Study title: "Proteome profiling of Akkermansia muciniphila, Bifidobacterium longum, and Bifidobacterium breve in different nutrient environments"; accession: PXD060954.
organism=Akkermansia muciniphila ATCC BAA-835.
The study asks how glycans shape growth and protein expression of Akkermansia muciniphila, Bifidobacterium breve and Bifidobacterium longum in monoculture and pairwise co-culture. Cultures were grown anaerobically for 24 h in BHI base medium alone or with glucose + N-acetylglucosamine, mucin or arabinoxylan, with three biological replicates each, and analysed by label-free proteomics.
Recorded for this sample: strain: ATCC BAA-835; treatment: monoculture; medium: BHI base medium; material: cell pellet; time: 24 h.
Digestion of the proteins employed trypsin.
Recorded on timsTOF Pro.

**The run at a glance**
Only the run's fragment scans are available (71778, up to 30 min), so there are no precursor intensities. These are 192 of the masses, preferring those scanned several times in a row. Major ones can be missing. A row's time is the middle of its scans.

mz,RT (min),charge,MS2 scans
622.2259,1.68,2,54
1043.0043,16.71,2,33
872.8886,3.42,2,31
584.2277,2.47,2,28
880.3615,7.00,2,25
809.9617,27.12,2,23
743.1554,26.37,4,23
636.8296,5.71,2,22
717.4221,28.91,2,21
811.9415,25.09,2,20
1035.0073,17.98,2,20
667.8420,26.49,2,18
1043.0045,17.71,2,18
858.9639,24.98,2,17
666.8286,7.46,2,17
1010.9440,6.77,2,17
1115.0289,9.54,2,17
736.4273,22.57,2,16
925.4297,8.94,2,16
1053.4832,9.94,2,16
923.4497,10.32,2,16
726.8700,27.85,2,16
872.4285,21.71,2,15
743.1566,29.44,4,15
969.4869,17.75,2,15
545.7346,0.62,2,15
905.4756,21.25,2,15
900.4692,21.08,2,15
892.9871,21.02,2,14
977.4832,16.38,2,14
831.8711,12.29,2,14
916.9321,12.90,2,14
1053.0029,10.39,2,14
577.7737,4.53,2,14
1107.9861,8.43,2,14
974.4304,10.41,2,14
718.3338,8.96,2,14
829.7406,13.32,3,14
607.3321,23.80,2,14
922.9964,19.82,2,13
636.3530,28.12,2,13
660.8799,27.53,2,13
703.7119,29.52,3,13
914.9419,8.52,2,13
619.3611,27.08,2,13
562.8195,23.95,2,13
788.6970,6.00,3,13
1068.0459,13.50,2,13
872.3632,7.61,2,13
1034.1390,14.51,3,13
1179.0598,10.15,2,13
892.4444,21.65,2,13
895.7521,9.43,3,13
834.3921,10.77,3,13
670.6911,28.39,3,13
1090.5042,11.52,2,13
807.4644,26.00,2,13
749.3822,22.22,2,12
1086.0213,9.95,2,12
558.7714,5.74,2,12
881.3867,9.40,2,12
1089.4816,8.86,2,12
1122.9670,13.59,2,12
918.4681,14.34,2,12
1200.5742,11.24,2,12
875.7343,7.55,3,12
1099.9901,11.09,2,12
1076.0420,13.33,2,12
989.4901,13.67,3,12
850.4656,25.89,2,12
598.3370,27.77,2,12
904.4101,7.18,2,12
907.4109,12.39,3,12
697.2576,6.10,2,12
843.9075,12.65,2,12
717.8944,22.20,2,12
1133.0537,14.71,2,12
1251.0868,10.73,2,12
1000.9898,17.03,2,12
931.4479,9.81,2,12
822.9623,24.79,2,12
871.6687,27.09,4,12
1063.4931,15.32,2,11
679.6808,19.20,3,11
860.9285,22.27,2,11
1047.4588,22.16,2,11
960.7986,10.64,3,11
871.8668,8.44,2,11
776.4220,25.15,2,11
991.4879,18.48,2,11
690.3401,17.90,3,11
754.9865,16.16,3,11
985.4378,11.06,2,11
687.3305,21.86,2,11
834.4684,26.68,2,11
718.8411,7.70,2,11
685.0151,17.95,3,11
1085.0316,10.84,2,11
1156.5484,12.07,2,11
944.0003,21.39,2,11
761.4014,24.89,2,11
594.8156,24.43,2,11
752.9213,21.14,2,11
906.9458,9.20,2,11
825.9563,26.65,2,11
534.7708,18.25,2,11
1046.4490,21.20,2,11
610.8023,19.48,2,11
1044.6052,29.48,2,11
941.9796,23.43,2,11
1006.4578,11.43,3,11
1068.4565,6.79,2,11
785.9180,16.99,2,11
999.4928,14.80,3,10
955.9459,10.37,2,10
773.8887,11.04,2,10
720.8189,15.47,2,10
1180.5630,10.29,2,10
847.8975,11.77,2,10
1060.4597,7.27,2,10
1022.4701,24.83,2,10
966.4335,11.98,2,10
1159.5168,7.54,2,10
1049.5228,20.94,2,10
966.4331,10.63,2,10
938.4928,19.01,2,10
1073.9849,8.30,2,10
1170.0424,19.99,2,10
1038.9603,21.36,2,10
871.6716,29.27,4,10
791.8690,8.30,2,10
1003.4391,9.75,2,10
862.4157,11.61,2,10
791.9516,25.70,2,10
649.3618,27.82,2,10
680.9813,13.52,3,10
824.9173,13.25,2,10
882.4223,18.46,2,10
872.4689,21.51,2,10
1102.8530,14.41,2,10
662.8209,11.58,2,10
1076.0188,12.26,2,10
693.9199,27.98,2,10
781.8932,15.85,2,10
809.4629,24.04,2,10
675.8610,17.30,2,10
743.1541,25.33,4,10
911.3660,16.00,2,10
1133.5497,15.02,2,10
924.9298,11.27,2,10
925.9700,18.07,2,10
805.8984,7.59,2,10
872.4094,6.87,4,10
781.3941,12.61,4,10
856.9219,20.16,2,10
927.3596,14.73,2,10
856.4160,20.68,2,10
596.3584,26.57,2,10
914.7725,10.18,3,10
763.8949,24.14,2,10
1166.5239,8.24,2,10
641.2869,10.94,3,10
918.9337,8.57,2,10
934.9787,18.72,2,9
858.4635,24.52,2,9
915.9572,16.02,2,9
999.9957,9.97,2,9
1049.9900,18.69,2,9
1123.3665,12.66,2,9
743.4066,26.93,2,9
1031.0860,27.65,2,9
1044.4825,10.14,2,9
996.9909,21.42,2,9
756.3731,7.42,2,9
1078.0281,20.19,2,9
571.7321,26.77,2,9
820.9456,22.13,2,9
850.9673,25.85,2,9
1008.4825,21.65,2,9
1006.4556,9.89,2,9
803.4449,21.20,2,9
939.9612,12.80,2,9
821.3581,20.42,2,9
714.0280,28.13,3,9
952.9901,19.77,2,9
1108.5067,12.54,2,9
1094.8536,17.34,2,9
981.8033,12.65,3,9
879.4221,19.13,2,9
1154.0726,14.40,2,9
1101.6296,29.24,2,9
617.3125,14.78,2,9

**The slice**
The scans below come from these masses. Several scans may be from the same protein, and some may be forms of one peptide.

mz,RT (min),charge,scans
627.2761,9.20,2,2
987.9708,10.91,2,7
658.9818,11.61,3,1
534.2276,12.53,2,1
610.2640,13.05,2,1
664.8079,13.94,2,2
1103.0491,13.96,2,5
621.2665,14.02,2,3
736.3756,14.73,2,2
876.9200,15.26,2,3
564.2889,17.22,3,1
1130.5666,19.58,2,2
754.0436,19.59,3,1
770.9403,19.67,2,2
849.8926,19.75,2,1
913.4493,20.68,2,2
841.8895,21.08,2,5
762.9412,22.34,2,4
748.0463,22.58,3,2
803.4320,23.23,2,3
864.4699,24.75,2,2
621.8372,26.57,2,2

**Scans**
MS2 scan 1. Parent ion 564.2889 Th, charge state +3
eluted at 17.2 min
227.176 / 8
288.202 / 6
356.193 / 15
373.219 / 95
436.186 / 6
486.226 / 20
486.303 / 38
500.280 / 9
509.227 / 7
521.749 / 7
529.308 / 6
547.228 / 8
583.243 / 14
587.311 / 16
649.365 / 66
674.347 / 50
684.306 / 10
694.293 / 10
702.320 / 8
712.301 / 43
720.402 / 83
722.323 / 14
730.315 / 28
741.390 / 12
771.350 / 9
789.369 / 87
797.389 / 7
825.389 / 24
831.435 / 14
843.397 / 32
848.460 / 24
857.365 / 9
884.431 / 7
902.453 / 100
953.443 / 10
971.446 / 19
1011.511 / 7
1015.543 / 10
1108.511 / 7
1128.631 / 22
Peak identities: 356.19 y3-NH3, 373.22 y3, 486.23 b9^2, 486.30 y4, 521.75 b10^2, 583.24 b6, 649.37 y5, 702.32 a7, 712.30 b7-H2O, 720.40 y6, 730.32 b7, 825.39 b8-H2O, 831.44 y7-NH3, 843.40 b8, 848.46 y7, 953.44 b9-H2O, 971.45 b9
Proposed sequence: EGTGHTFIQAYIPTR [very strong]
Protein: Large ribosomal subunit assembly factor BipA (bipA, B2UQ24)
Further peaks fit a co-eluting peptide: LLLDSSPDLR [z=2] - 227.18 b2, 288.20 y2, 500.28 y4, 587.31 y5, 674.35 y6, 789.37 y7, 902.45 y8, 1015.54 y9

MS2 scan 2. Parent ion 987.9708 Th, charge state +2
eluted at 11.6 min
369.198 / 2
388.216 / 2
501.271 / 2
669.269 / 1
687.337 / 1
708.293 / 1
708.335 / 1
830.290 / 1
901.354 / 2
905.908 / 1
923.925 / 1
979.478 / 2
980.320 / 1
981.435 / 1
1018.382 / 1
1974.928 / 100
Peak identities: 501.27 b5, 687.34 b6, 708.34 y7, 905.91 b17-H2O^2, 923.93 y17^2, 1974.93 precursor
Proposed sequence: KGDTVWLHQSDGSC(+57.02)ISGK [weak]
Protein: Large ribosomal subunit assembly factor BipA (bipA, B2UQ24), if the peptide is right

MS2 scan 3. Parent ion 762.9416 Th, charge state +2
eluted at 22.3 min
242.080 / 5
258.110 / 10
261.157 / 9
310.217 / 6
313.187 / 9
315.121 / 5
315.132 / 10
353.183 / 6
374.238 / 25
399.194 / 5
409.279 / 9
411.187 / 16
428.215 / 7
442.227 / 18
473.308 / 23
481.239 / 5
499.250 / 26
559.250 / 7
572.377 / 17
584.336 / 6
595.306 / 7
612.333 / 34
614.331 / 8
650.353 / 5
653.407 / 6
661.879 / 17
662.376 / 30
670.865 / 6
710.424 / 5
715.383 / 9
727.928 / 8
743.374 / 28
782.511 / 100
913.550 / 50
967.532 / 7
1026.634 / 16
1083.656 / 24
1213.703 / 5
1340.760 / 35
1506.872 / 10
Peak identities: 258.11 internal-QE, 261.16 y2, 313.19 b3, 315.13 internal-QEG, 374.24 y3, 409.28 internal-PIVV, 428.22 internal-LQEG, 442.23 b4, 473.31 y4, 481.24 b5-H2O, 499.25 b5, 572.38 y5, 584.34 a6, 595.31 b6-NH3, 612.33 b6, 661.88 y12-H2O^2, 662.38 y12-NH3^2, 715.38 a7, 743.37 b7, 782.51 y7, 913.55 y8, 1026.63 y9, 1083.66 y10, 1340.76 y12
Proposed sequence: ALQEGLMPIVVINK [very strong]
Protein: Large ribosomal subunit assembly factor BipA (bipA, B2UQ24)

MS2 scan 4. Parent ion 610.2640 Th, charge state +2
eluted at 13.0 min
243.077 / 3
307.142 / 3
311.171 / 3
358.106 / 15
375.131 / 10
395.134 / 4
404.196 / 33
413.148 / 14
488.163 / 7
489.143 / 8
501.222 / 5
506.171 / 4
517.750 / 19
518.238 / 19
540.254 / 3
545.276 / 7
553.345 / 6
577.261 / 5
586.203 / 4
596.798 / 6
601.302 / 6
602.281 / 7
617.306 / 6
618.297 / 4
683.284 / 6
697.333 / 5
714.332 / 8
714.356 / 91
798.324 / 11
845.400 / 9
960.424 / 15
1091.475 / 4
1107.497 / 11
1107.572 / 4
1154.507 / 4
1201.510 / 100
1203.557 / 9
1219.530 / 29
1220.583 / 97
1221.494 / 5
Peak identities: 243.08 b2-NH3, 307.14 y2, 311.17 internal-PVN, 358.11 b3-NH3, 375.13 b3, 404.20 y3, 488.16 b4-H2O, 489.14 b4-NH3, 506.17 b4, 518.24 y4, 586.20 b5-NH3, 617.31 y5, 697.33 y6-NH3, 714.36 y6, 798.32 b7-H2O, 845.40 y7, 960.42 y8, 1091.48 y9, 1219.53 precursor
Proposed sequence: QMDMPVNPC(+57.02)K [very strong]
Protein: Large ribosomal subunit assembly factor BipA (bipA, B2UQ24)

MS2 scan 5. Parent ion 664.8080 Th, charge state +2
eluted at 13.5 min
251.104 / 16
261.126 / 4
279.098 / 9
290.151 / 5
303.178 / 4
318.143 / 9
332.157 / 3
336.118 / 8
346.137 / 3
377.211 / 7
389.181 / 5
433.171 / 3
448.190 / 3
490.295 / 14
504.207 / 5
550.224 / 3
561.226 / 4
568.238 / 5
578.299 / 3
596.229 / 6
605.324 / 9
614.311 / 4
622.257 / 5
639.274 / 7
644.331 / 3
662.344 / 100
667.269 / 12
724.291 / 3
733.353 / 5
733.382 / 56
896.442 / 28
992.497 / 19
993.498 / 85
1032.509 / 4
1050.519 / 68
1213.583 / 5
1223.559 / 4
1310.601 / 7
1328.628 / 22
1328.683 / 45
Peak identities: 251.10 a2, 279.10 b2, 318.14 internal-YGP, 332.16 internal-PYA, 336.12 b3, 377.21 y3, 389.18 internal-GPYA, 433.17 b4, 490.30 y4, 504.21 internal-PYAGD, 568.24 a5, 596.23 b5, 605.32 y5, 639.27 a6, 644.33 y6-H2O, 662.34 y6, 667.27 b6, 724.29 b7, 733.38 y7, 896.44 y8, 993.50 y9, 1032.51 y10-H2O, 1050.52 y10, 1213.58 y11
Proposed sequence: DYGPYAGDITTR [very strong]
Protein: Large ribosomal subunit assembly factor BipA (bipA, B2UQ24)

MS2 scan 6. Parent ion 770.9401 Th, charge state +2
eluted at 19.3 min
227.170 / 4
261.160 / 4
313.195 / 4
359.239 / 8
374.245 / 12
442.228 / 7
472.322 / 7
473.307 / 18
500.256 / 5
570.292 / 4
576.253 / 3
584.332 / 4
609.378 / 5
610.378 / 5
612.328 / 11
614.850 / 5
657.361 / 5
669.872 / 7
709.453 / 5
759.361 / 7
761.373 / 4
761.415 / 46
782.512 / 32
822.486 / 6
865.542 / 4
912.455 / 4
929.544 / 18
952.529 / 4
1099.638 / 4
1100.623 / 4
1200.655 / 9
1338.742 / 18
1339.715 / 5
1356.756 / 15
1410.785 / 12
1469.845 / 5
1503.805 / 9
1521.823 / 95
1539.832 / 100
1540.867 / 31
Against scan 3, the neutral mass is about 16.00 Da heavier. The peaks in common include that scan's b4, b6, y2, y3, y4 and y7. Shifted by that mass: scan 3's b7 to 759.36, y8 to 929.54, y10 to 1099.64, y12 to 1356.76.
Peak identities: 261.16 y2, 374.25 y3, 442.23 b4, 473.31 y4, 612.33 b6, 614.85 y11^2, 669.87 y12-H2O^2, 759.36 b7, 782.51 y7, 865.54 y8-CH4SO, 929.54 y8, 1099.64 y10, 1338.74 y12-H2O, 1339.72 y12-NH3, 1356.76 y12, 1469.85 y13, 1540.87 precursor
Proposed sequence: ALQEGLM(+15.99)PIVVINK [very strong]
Protein: Large ribosomal subunit assembly factor BipA (bipA, B2UQ24)

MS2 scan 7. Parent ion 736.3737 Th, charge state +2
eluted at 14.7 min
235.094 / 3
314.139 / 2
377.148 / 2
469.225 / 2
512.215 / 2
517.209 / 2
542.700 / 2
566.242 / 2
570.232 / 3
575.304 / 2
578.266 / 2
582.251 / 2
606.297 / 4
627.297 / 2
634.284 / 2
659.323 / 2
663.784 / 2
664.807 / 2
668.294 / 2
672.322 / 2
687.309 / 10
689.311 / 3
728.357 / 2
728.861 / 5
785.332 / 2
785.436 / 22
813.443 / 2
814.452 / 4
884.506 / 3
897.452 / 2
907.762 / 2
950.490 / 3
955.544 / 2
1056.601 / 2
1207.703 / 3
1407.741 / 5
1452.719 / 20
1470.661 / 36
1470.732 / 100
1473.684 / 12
Peak identities: no ion series assigned
Proposed sequence: no peptide assigned

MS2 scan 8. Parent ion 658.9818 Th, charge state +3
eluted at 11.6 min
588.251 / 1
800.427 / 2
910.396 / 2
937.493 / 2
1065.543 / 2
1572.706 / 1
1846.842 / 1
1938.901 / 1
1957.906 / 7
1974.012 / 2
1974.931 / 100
Peak identities: 588.25 y11^2, 800.43 b7, 910.40 y9, 937.49 b8, 1065.54 b9, 1846.84 y17, 1974.93 precursor
Proposed sequence: KGDTVWLHQSDGSC(+57.02)ISGK [weak]
Protein: Large ribosomal subunit assembly factor BipA (bipA, B2UQ24), if the peptide is right

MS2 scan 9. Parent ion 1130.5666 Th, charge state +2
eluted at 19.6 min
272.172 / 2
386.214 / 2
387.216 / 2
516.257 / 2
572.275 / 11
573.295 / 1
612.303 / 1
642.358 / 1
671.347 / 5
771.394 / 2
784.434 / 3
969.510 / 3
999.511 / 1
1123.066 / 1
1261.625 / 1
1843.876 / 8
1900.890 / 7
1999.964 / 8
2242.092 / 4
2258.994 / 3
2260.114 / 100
Peak identities: 272.17 y2, 386.21 y3, 572.28 y5, 642.36 b6, 671.35 y6, 771.39 b7, 784.43 y7, 969.51 y9, 999.51 b9, 1261.63 y11, 1843.88 y16, 1900.89 y17, 1999.96 y18, 2260.11 precursor
Proposed sequence: LFVGPQEDIYEGQIVGENPR [very strong]
Protein: Large ribosomal subunit assembly factor BipA (bipA, B2UQ24)

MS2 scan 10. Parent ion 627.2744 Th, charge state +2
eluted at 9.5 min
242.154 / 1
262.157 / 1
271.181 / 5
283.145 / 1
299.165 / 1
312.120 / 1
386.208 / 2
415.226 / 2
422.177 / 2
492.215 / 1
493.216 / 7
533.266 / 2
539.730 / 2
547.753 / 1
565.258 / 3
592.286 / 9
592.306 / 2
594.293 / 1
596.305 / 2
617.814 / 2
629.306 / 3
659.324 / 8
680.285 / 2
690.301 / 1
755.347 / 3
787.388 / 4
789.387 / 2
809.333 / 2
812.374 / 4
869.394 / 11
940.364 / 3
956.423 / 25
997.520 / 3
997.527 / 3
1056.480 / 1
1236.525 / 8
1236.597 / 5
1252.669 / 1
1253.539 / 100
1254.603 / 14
Peak identities: 565.26 y4, 680.29 y5, 809.33 y6, 940.36 y7, 1253.54 precursor
Proposed sequence: KGQMEDMVC(+57.02)R [strong]
Protein: Large ribosomal subunit assembly factor BipA (bipA, B2UQ24)
Further peaks fit a co-eluting peptide: AAGVSGGYVAC(+57.02)SR [z=2] - 493.22 y4, 592.29 y5, 755.35 y6, 812.37 y7, 869.39 y8, 956.42 y9

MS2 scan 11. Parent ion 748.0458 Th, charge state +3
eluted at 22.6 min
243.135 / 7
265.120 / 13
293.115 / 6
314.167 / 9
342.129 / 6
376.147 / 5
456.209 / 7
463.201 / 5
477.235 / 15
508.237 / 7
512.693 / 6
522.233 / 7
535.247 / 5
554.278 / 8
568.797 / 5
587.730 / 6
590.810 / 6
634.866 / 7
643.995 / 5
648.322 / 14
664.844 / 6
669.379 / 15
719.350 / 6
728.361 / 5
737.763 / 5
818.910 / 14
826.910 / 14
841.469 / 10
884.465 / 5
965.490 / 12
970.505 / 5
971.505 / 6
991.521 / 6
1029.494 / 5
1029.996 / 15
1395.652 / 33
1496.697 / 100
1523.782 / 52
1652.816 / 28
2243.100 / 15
Peak identities: 314.17 b3, 342.13 internal-EPD, 477.24 b4, 554.28 internal-PDELV, 669.38 y5, 719.35 b6, 826.91 y14^2, 841.47 y7, 970.51 y8, 1029.49 y17^2, 1523.78 y13, 1652.82 y14
Proposed sequence: AIEYIEPDELVEATPHFIR [strong]
Protein: Large ribosomal subunit assembly factor BipA (bipA, B2UQ24)

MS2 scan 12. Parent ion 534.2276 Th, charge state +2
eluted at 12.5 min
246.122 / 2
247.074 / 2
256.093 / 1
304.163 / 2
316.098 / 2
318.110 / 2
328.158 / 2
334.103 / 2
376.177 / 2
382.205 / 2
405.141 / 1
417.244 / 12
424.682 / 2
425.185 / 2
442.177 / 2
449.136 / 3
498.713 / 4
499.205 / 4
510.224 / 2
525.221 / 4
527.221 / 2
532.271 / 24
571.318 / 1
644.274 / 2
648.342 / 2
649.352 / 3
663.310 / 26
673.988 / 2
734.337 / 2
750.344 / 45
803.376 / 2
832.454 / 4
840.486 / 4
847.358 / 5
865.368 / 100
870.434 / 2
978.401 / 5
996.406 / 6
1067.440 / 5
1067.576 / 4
Peak identities: 247.07 internal-MD, 304.16 y2, 318.11 b3, 334.10 internal-MDS, 405.14 b4, 417.24 y3, 498.71 y8^2, 525.22 precursor-H2O^2, 532.27 y4, 663.31 y5, 750.34 y6, 847.36 y7-H2O, 865.37 y7, 978.40 y8-H2O, 996.41 y8, 1067.44 precursor
Proposed sequence: AMDSMDLER [very strong]
Protein: Large ribosomal subunit assembly factor BipA (bipA, B2UQ24)

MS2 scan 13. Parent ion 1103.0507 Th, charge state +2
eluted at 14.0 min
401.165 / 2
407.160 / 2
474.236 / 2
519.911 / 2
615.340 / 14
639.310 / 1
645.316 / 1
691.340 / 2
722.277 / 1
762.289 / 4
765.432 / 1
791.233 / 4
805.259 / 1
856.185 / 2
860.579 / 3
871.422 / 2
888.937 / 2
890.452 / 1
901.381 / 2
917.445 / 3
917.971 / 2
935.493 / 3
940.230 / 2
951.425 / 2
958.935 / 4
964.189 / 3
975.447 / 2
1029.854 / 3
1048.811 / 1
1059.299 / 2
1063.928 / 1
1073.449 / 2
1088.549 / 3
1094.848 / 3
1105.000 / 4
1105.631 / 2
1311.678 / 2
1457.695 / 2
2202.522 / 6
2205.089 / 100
Peak identities: no ion series assigned
Proposed sequence: unidentified

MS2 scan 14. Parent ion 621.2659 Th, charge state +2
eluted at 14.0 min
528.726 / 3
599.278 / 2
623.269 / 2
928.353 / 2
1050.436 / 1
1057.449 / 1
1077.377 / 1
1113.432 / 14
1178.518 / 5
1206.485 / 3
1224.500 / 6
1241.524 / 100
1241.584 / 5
Peak identities: 928.35 y7, 1113.43 y9
Proposed sequence: KGQMEDM(+15.99)VC(+57.02)K [very weak] / KGQM(+15.99)EDMVC(+57.02)K [very weak]
The peaks do not settle the modification site.
Protein: a variant or close relative of Large ribosomal subunit assembly factor BipA (bipA, B2UQ24), if the peptide is right

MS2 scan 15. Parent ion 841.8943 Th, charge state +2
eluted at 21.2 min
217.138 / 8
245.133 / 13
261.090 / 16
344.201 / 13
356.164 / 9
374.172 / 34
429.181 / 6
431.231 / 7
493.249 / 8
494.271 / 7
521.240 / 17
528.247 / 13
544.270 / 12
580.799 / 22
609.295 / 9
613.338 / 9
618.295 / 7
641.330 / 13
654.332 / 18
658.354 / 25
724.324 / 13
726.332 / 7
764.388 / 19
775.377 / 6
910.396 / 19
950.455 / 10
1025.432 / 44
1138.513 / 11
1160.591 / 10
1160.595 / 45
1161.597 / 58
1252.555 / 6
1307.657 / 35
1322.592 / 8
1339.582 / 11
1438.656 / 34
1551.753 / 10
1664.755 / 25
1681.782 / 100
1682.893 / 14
Peak identities: 217.14 a2, 245.13 b2, 344.20 b3, 431.23 b4, 494.27 y4, 528.25 b5-NH3, 609.30 y5, 641.33 b6-NH3, 658.35 b6, 724.32 y6, 910.40 y7, 1025.43 y8, 1138.51 y9, 1252.56 y10, 1339.58 y11, 1438.66 y12, 1551.75 y13
Proposed sequence: MLVSNIDWDDYVGR [very strong]
Protein: Large ribosomal subunit assembly factor BipA (bipA, B2UQ24)
Further peaks fit a co-eluting peptide: EMIFPLGEPNTAYAK [z=2] - 261.09 b2, 374.17 b3, 521.24 b4, 618.30 b5, 764.39 y7, 950.46 y9, 1160.59 y11, 1307.66 y12

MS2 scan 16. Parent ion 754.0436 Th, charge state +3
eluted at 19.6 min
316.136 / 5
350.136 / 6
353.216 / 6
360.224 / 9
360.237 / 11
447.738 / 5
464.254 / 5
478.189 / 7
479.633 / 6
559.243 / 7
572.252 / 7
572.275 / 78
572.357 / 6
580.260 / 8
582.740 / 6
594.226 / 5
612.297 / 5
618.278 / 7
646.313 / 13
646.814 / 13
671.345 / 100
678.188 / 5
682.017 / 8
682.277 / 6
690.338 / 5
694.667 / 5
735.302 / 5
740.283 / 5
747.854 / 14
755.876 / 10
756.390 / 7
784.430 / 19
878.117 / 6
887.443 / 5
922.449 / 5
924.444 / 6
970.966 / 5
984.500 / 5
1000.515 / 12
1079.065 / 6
Same neutral mass as scan 9, in a different charge state and at about the same time. The peaks in common include scan 9's y5, y6 and y7.
Peak identities: 350.14 internal-YEG, 360.22 b3, 447.74 y8-H2O^2, 478.19 internal-YEGQ, 572.28 y5, 671.35 y6, 784.43 y7, 922.45 y16^2
Proposed sequence: LFVGPQEDIYEGQIVGENPR [strong]
Protein: Large ribosomal subunit assembly factor BipA (bipA, B2UQ24)

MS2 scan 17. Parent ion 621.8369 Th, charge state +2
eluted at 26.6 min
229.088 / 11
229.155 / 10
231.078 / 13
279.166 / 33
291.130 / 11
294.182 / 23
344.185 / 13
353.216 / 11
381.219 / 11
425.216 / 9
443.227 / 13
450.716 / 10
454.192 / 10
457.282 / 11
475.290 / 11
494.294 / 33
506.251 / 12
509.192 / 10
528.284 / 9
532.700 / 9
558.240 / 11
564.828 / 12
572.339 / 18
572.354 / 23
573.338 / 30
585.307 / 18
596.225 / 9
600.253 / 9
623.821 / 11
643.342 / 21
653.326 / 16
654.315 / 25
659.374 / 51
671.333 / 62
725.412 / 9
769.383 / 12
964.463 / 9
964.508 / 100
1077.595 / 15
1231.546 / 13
Peak identities: 279.17 y2, 294.18 internal-PPV, 454.19 b5-NH3, 457.28 y4-H2O, 475.29 y4, 572.34 y5, 643.34 a7, 653.33 b7-H2O, 654.32 b7-NH3, 659.37 y6, 671.33 b7, 964.51 b10, 1077.60 b11
Proposed sequence: GDGIQLSPPVIF [strong]
Protein: Large ribosomal subunit assembly factor BipA (bipA, B2UQ24)

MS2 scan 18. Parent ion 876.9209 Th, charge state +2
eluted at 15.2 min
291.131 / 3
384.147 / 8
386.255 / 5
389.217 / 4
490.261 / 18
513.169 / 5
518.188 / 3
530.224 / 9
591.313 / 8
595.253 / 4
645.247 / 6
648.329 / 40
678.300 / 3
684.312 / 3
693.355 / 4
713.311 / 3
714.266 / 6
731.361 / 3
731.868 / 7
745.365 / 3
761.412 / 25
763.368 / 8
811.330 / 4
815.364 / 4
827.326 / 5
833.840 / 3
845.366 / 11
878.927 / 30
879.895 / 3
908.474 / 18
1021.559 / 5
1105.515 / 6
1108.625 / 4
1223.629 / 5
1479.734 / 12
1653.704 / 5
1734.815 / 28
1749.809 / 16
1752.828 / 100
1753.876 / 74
Peak identities: 384.15 b4-H2O, 389.22 y3, 490.26 y4, 530.22 b5, 591.31 y5, 645.25 b6, 648.33 y6, 714.27 b7-H2O, 731.36 y13-H2O^2, 731.87 y13-NH3^2, 761.41 y7, 845.37 b8, 908.47 y8, 1021.56 y9, 1105.52 b10, 1223.63 y11, 1479.73 y13, 1752.83 precursor
Proposed sequence: GSEQQDSIFLGTTNQK [very strong]
Protein: Uncharacterized protein (Amuc_1529, B2ULG3)

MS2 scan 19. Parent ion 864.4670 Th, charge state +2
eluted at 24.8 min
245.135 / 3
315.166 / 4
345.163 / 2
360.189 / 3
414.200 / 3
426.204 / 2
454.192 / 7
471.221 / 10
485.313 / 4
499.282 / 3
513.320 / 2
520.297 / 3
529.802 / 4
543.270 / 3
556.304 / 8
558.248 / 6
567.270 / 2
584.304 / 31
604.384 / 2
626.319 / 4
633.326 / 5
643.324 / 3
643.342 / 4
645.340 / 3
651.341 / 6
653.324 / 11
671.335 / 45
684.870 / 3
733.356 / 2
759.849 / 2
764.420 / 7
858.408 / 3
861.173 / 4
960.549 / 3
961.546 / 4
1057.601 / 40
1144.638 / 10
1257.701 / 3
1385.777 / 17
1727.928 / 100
Compared with scan 17, this peptide measures about 485.26 Da heavier. The peaks in common include scan 17's b7. Moved by the same mass: scan 17's y2 to 764.42 (y6 here), y4 to 960.55 (y8 here), y5 to 1057.60 (y9 here), y6 to 1144.64 (y10 here).
Peak identities: 414.20 internal-DGIQ, 454.19 b5-NH3, 471.22 b5, 520.30 y9-H2O^2, 556.30 a6, 567.27 b6-NH3, 584.30 b6, 633.33 y5-H2O, 643.34 a7, 651.34 y5, 653.32 b7-H2O, 671.34 b7, 684.87 y12-NH3^2, 764.42 y6, 960.55 y8, 961.55 y8 iso1, 1057.60 y9, 1144.64 y10, 1257.70 y11, 1385.78 y12, 1727.93 precursor
Proposed sequence: GDGIQLSPPVIFSLER [strong]
Protein: Large ribosomal subunit assembly factor BipA (bipA, B2UQ24)

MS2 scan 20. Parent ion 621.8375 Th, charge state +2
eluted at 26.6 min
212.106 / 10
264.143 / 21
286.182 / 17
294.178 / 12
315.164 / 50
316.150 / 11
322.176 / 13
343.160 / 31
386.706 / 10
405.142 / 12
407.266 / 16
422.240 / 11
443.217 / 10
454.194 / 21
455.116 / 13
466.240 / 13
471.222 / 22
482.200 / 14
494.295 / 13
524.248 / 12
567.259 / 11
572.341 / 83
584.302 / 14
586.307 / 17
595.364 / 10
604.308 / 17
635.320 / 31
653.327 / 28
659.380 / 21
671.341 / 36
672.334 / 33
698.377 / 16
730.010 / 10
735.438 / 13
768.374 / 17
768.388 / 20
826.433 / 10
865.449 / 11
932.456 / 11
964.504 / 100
Same precursor as scan 17 and at about the same time. Recurring here: scan 17's b7, b10, y5 and y6.
Peak identities: 315.16 a4, 343.16 b4, 407.27 internal-PPVI, 454.19 b5-NH3, 471.22 b5, 572.34 y5, 584.30 b6, 653.33 b7-H2O, 659.38 y6, 671.34 b7, 768.39 b8, 865.45 b9, 964.50 b10
Proposed sequence: GDGIQLSPPVIF [very strong]
Protein: Large ribosomal subunit assembly factor BipA (bipA, B2UQ24)

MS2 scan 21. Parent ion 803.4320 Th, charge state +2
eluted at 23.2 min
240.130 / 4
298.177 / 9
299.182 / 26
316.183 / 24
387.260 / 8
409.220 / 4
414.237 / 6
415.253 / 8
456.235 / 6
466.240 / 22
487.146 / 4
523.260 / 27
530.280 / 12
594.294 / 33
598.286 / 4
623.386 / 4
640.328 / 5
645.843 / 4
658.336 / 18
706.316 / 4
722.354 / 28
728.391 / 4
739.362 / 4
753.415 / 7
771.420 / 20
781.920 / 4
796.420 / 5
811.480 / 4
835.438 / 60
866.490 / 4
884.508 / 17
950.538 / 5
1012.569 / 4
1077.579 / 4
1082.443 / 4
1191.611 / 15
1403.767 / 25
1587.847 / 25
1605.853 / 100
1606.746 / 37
Peak identities: 298.18 b3-H2O, 316.18 b3, 387.26 a4, 409.22 y3, 415.25 b4, 466.24 y4, 523.26 y5, 530.28 b5, 594.29 y6, 640.33 b6-H2O, 645.84 y12^2, 658.34 b6, 722.35 y7, 753.42 b7-H2O, 771.42 b7, 835.44 y8, 866.49 b8-H2O, 884.51 b8, 1012.57 b9, 1191.61 y11, 1403.77 y13, 1605.85 precursor
Proposed sequence: TTLVDQLLQAGGAYR [very strong]
Protein: Large ribosomal subunit assembly factor BipA (bipA, B2UQ24)

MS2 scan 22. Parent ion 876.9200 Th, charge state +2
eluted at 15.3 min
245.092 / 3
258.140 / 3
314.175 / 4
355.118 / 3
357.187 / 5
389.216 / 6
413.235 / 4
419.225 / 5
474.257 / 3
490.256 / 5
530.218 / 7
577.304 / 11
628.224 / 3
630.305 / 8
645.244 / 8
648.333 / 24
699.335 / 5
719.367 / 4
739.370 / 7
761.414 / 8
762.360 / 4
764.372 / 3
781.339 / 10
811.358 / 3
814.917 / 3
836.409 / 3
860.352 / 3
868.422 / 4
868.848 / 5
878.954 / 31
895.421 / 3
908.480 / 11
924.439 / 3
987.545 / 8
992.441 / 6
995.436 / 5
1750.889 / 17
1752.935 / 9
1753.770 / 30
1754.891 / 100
The same precursor as scan 18 and at about the same time. Shared peaks include scan 18's b5, b6, y3, y4, y6, y7 and y8.
Peak identities: 258.14 y2-NH3, 389.22 y3, 419.23 internal-FLGT, 490.26 y4, 530.22 b5, 628.22 b6-NH3, 645.24 b6, 648.33 y6, 761.41 y7, 868.42 precursor-NH3^2, 908.48 y8, 992.44 b9
Proposed sequence: GSEQQDSIFLGTTNQK [strong]
Protein: Uncharacterized protein (Amuc_1529, B2ULG3)

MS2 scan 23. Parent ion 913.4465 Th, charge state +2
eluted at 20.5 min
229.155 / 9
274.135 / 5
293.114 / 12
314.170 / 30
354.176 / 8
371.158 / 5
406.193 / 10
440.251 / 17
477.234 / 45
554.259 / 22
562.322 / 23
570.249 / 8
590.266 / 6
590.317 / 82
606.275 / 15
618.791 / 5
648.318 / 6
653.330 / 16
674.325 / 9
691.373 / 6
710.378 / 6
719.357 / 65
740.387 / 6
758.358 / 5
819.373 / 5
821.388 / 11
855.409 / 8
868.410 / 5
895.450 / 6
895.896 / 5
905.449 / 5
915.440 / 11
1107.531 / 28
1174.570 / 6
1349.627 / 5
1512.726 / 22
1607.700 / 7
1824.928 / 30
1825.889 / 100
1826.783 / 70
Relative to scan 11, this peptide measures about 416.24 Da lighter. The peaks in common include scan 11's b3, b4 and b6. Moved by the same mass, divided by the ion's charge: that scan's y8 to 554.26 (y5 here), y13 to 1107.53 (y10 here), y14^2 to 618.79 (y11^2 here), y17^2 to 821.39 (y14^2 here).
Peak identities: 293.11 internal-EY, 314.17 b3, 354.18 y3, 477.23 b4, 554.26 y5, 562.32 a5, 590.32 b5, 618.79 y11^2, 653.33 y6, 719.36 b6, 821.39 y14^2, 895.45 y8, 1107.53 y10, 1512.73 y13, 1825.89 precursor
Proposed sequence: AIEYIEPDELVEATPH [very strong]
Protein: Large ribosomal subunit assembly factor BipA (bipA, B2UQ24)

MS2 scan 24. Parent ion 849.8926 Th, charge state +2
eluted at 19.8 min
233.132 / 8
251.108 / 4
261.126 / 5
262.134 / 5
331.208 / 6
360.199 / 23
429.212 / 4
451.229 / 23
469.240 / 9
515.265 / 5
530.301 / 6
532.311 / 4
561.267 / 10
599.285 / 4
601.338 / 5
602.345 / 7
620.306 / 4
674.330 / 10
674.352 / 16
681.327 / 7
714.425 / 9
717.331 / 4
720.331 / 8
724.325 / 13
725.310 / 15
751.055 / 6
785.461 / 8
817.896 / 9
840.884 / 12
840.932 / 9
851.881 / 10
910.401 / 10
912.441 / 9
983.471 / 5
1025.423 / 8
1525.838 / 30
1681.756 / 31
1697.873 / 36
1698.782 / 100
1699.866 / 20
Against scan 15, the neutral mass is about 16.00 Da heavier. Shared peaks include scan 15's y6, y7 and y8. Shifted by that mass: that scan's b2 to 261.13, b3 to 360.20, b6 to 674.35.
Peak identities: 233.13 a2, 261.13 b2, 331.21 y3, 360.20 b3, 429.21 b4-H2O, 561.27 b5, 674.35 b6, 724.33 y6, 817.90 precursor-CH4SO^2, 840.88 precursor-H2O^2, 910.40 y7, 1025.42 y8, 1698.78 precursor
Proposed sequence: M(+15.99)LVSNIDWDDYVGR [very strong]
Protein: Large ribosomal subunit assembly factor BipA (bipA, B2UQ24)
Further peaks fit a co-eluting peptide: GNPTVEVDVALAGGAIGR [z=2] - 469.24 b5, 530.30 y6, 601.34 y7, 714.43 y8, 785.46 y9

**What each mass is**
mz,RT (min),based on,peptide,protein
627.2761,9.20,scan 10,KGQMEDMVC(+57.02)R,bipA
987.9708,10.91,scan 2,KGDTVWLHQSDGSC(+57.02)ISGK (uncertain),"bipA, if the peptide is right"
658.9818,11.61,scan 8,KGDTVWLHQSDGSC(+57.02)ISGK (uncertain),"bipA, if the peptide is right"
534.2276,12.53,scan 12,AMDSMDLER,bipA
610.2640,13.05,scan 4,QMDMPVNPC(+57.02)K,bipA
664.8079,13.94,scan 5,DYGPYAGDITTR,bipA
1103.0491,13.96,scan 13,unlabelled,-
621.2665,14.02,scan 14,KGQMEDM(+15.99)VC(+57.02)K (only a guess),"a variant or close relative of bipA, if the peptide is right"
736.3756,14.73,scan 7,unlabelled,-
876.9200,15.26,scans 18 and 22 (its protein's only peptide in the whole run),GSEQQDSIFLGTTNQK,Uncharacterized protein (B2ULG3) (rests on one peptide)
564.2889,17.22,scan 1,EGTGHTFIQAYIPTR,bipA
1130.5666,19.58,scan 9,LFVGPQEDIYEGQIVGENPR,bipA
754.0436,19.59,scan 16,LFVGPQEDIYEGQIVGENPR,bipA
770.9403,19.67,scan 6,ALQEGLM(+15.99)PIVVINK,bipA
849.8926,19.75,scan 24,M(+15.99)LVSNIDWDDYVGR,bipA
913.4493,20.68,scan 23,AIEYIEPDELVEATPH,bipA
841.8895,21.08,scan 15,MLVSNIDWDDYVGR,bipA
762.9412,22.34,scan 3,ALQEGLMPIVVINK,bipA
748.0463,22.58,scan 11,AIEYIEPDELVEATPHFIR,bipA
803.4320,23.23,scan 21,TTLVDQLLQAGGAYR,bipA
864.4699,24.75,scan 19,GDGIQLSPPVIFSLER,bipA
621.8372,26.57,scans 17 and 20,GDGIQLSPPVIF,bipA

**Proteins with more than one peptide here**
- Scans 1, 3, 4, 5, 6, 9, 10, 11, 12, 15, 16, 17, 19, 20, 21, 23 and 24: 13 peptides of Large ribosomal subunit assembly factor BipA (bipA, B2UQ24). These scans cover residues 21-35, 44-52, 118-131, 211-224, 428-452, 477-488, 515-544 and 557-591 of its 611 residues. Scans 2, 8 and 14 may belong here too.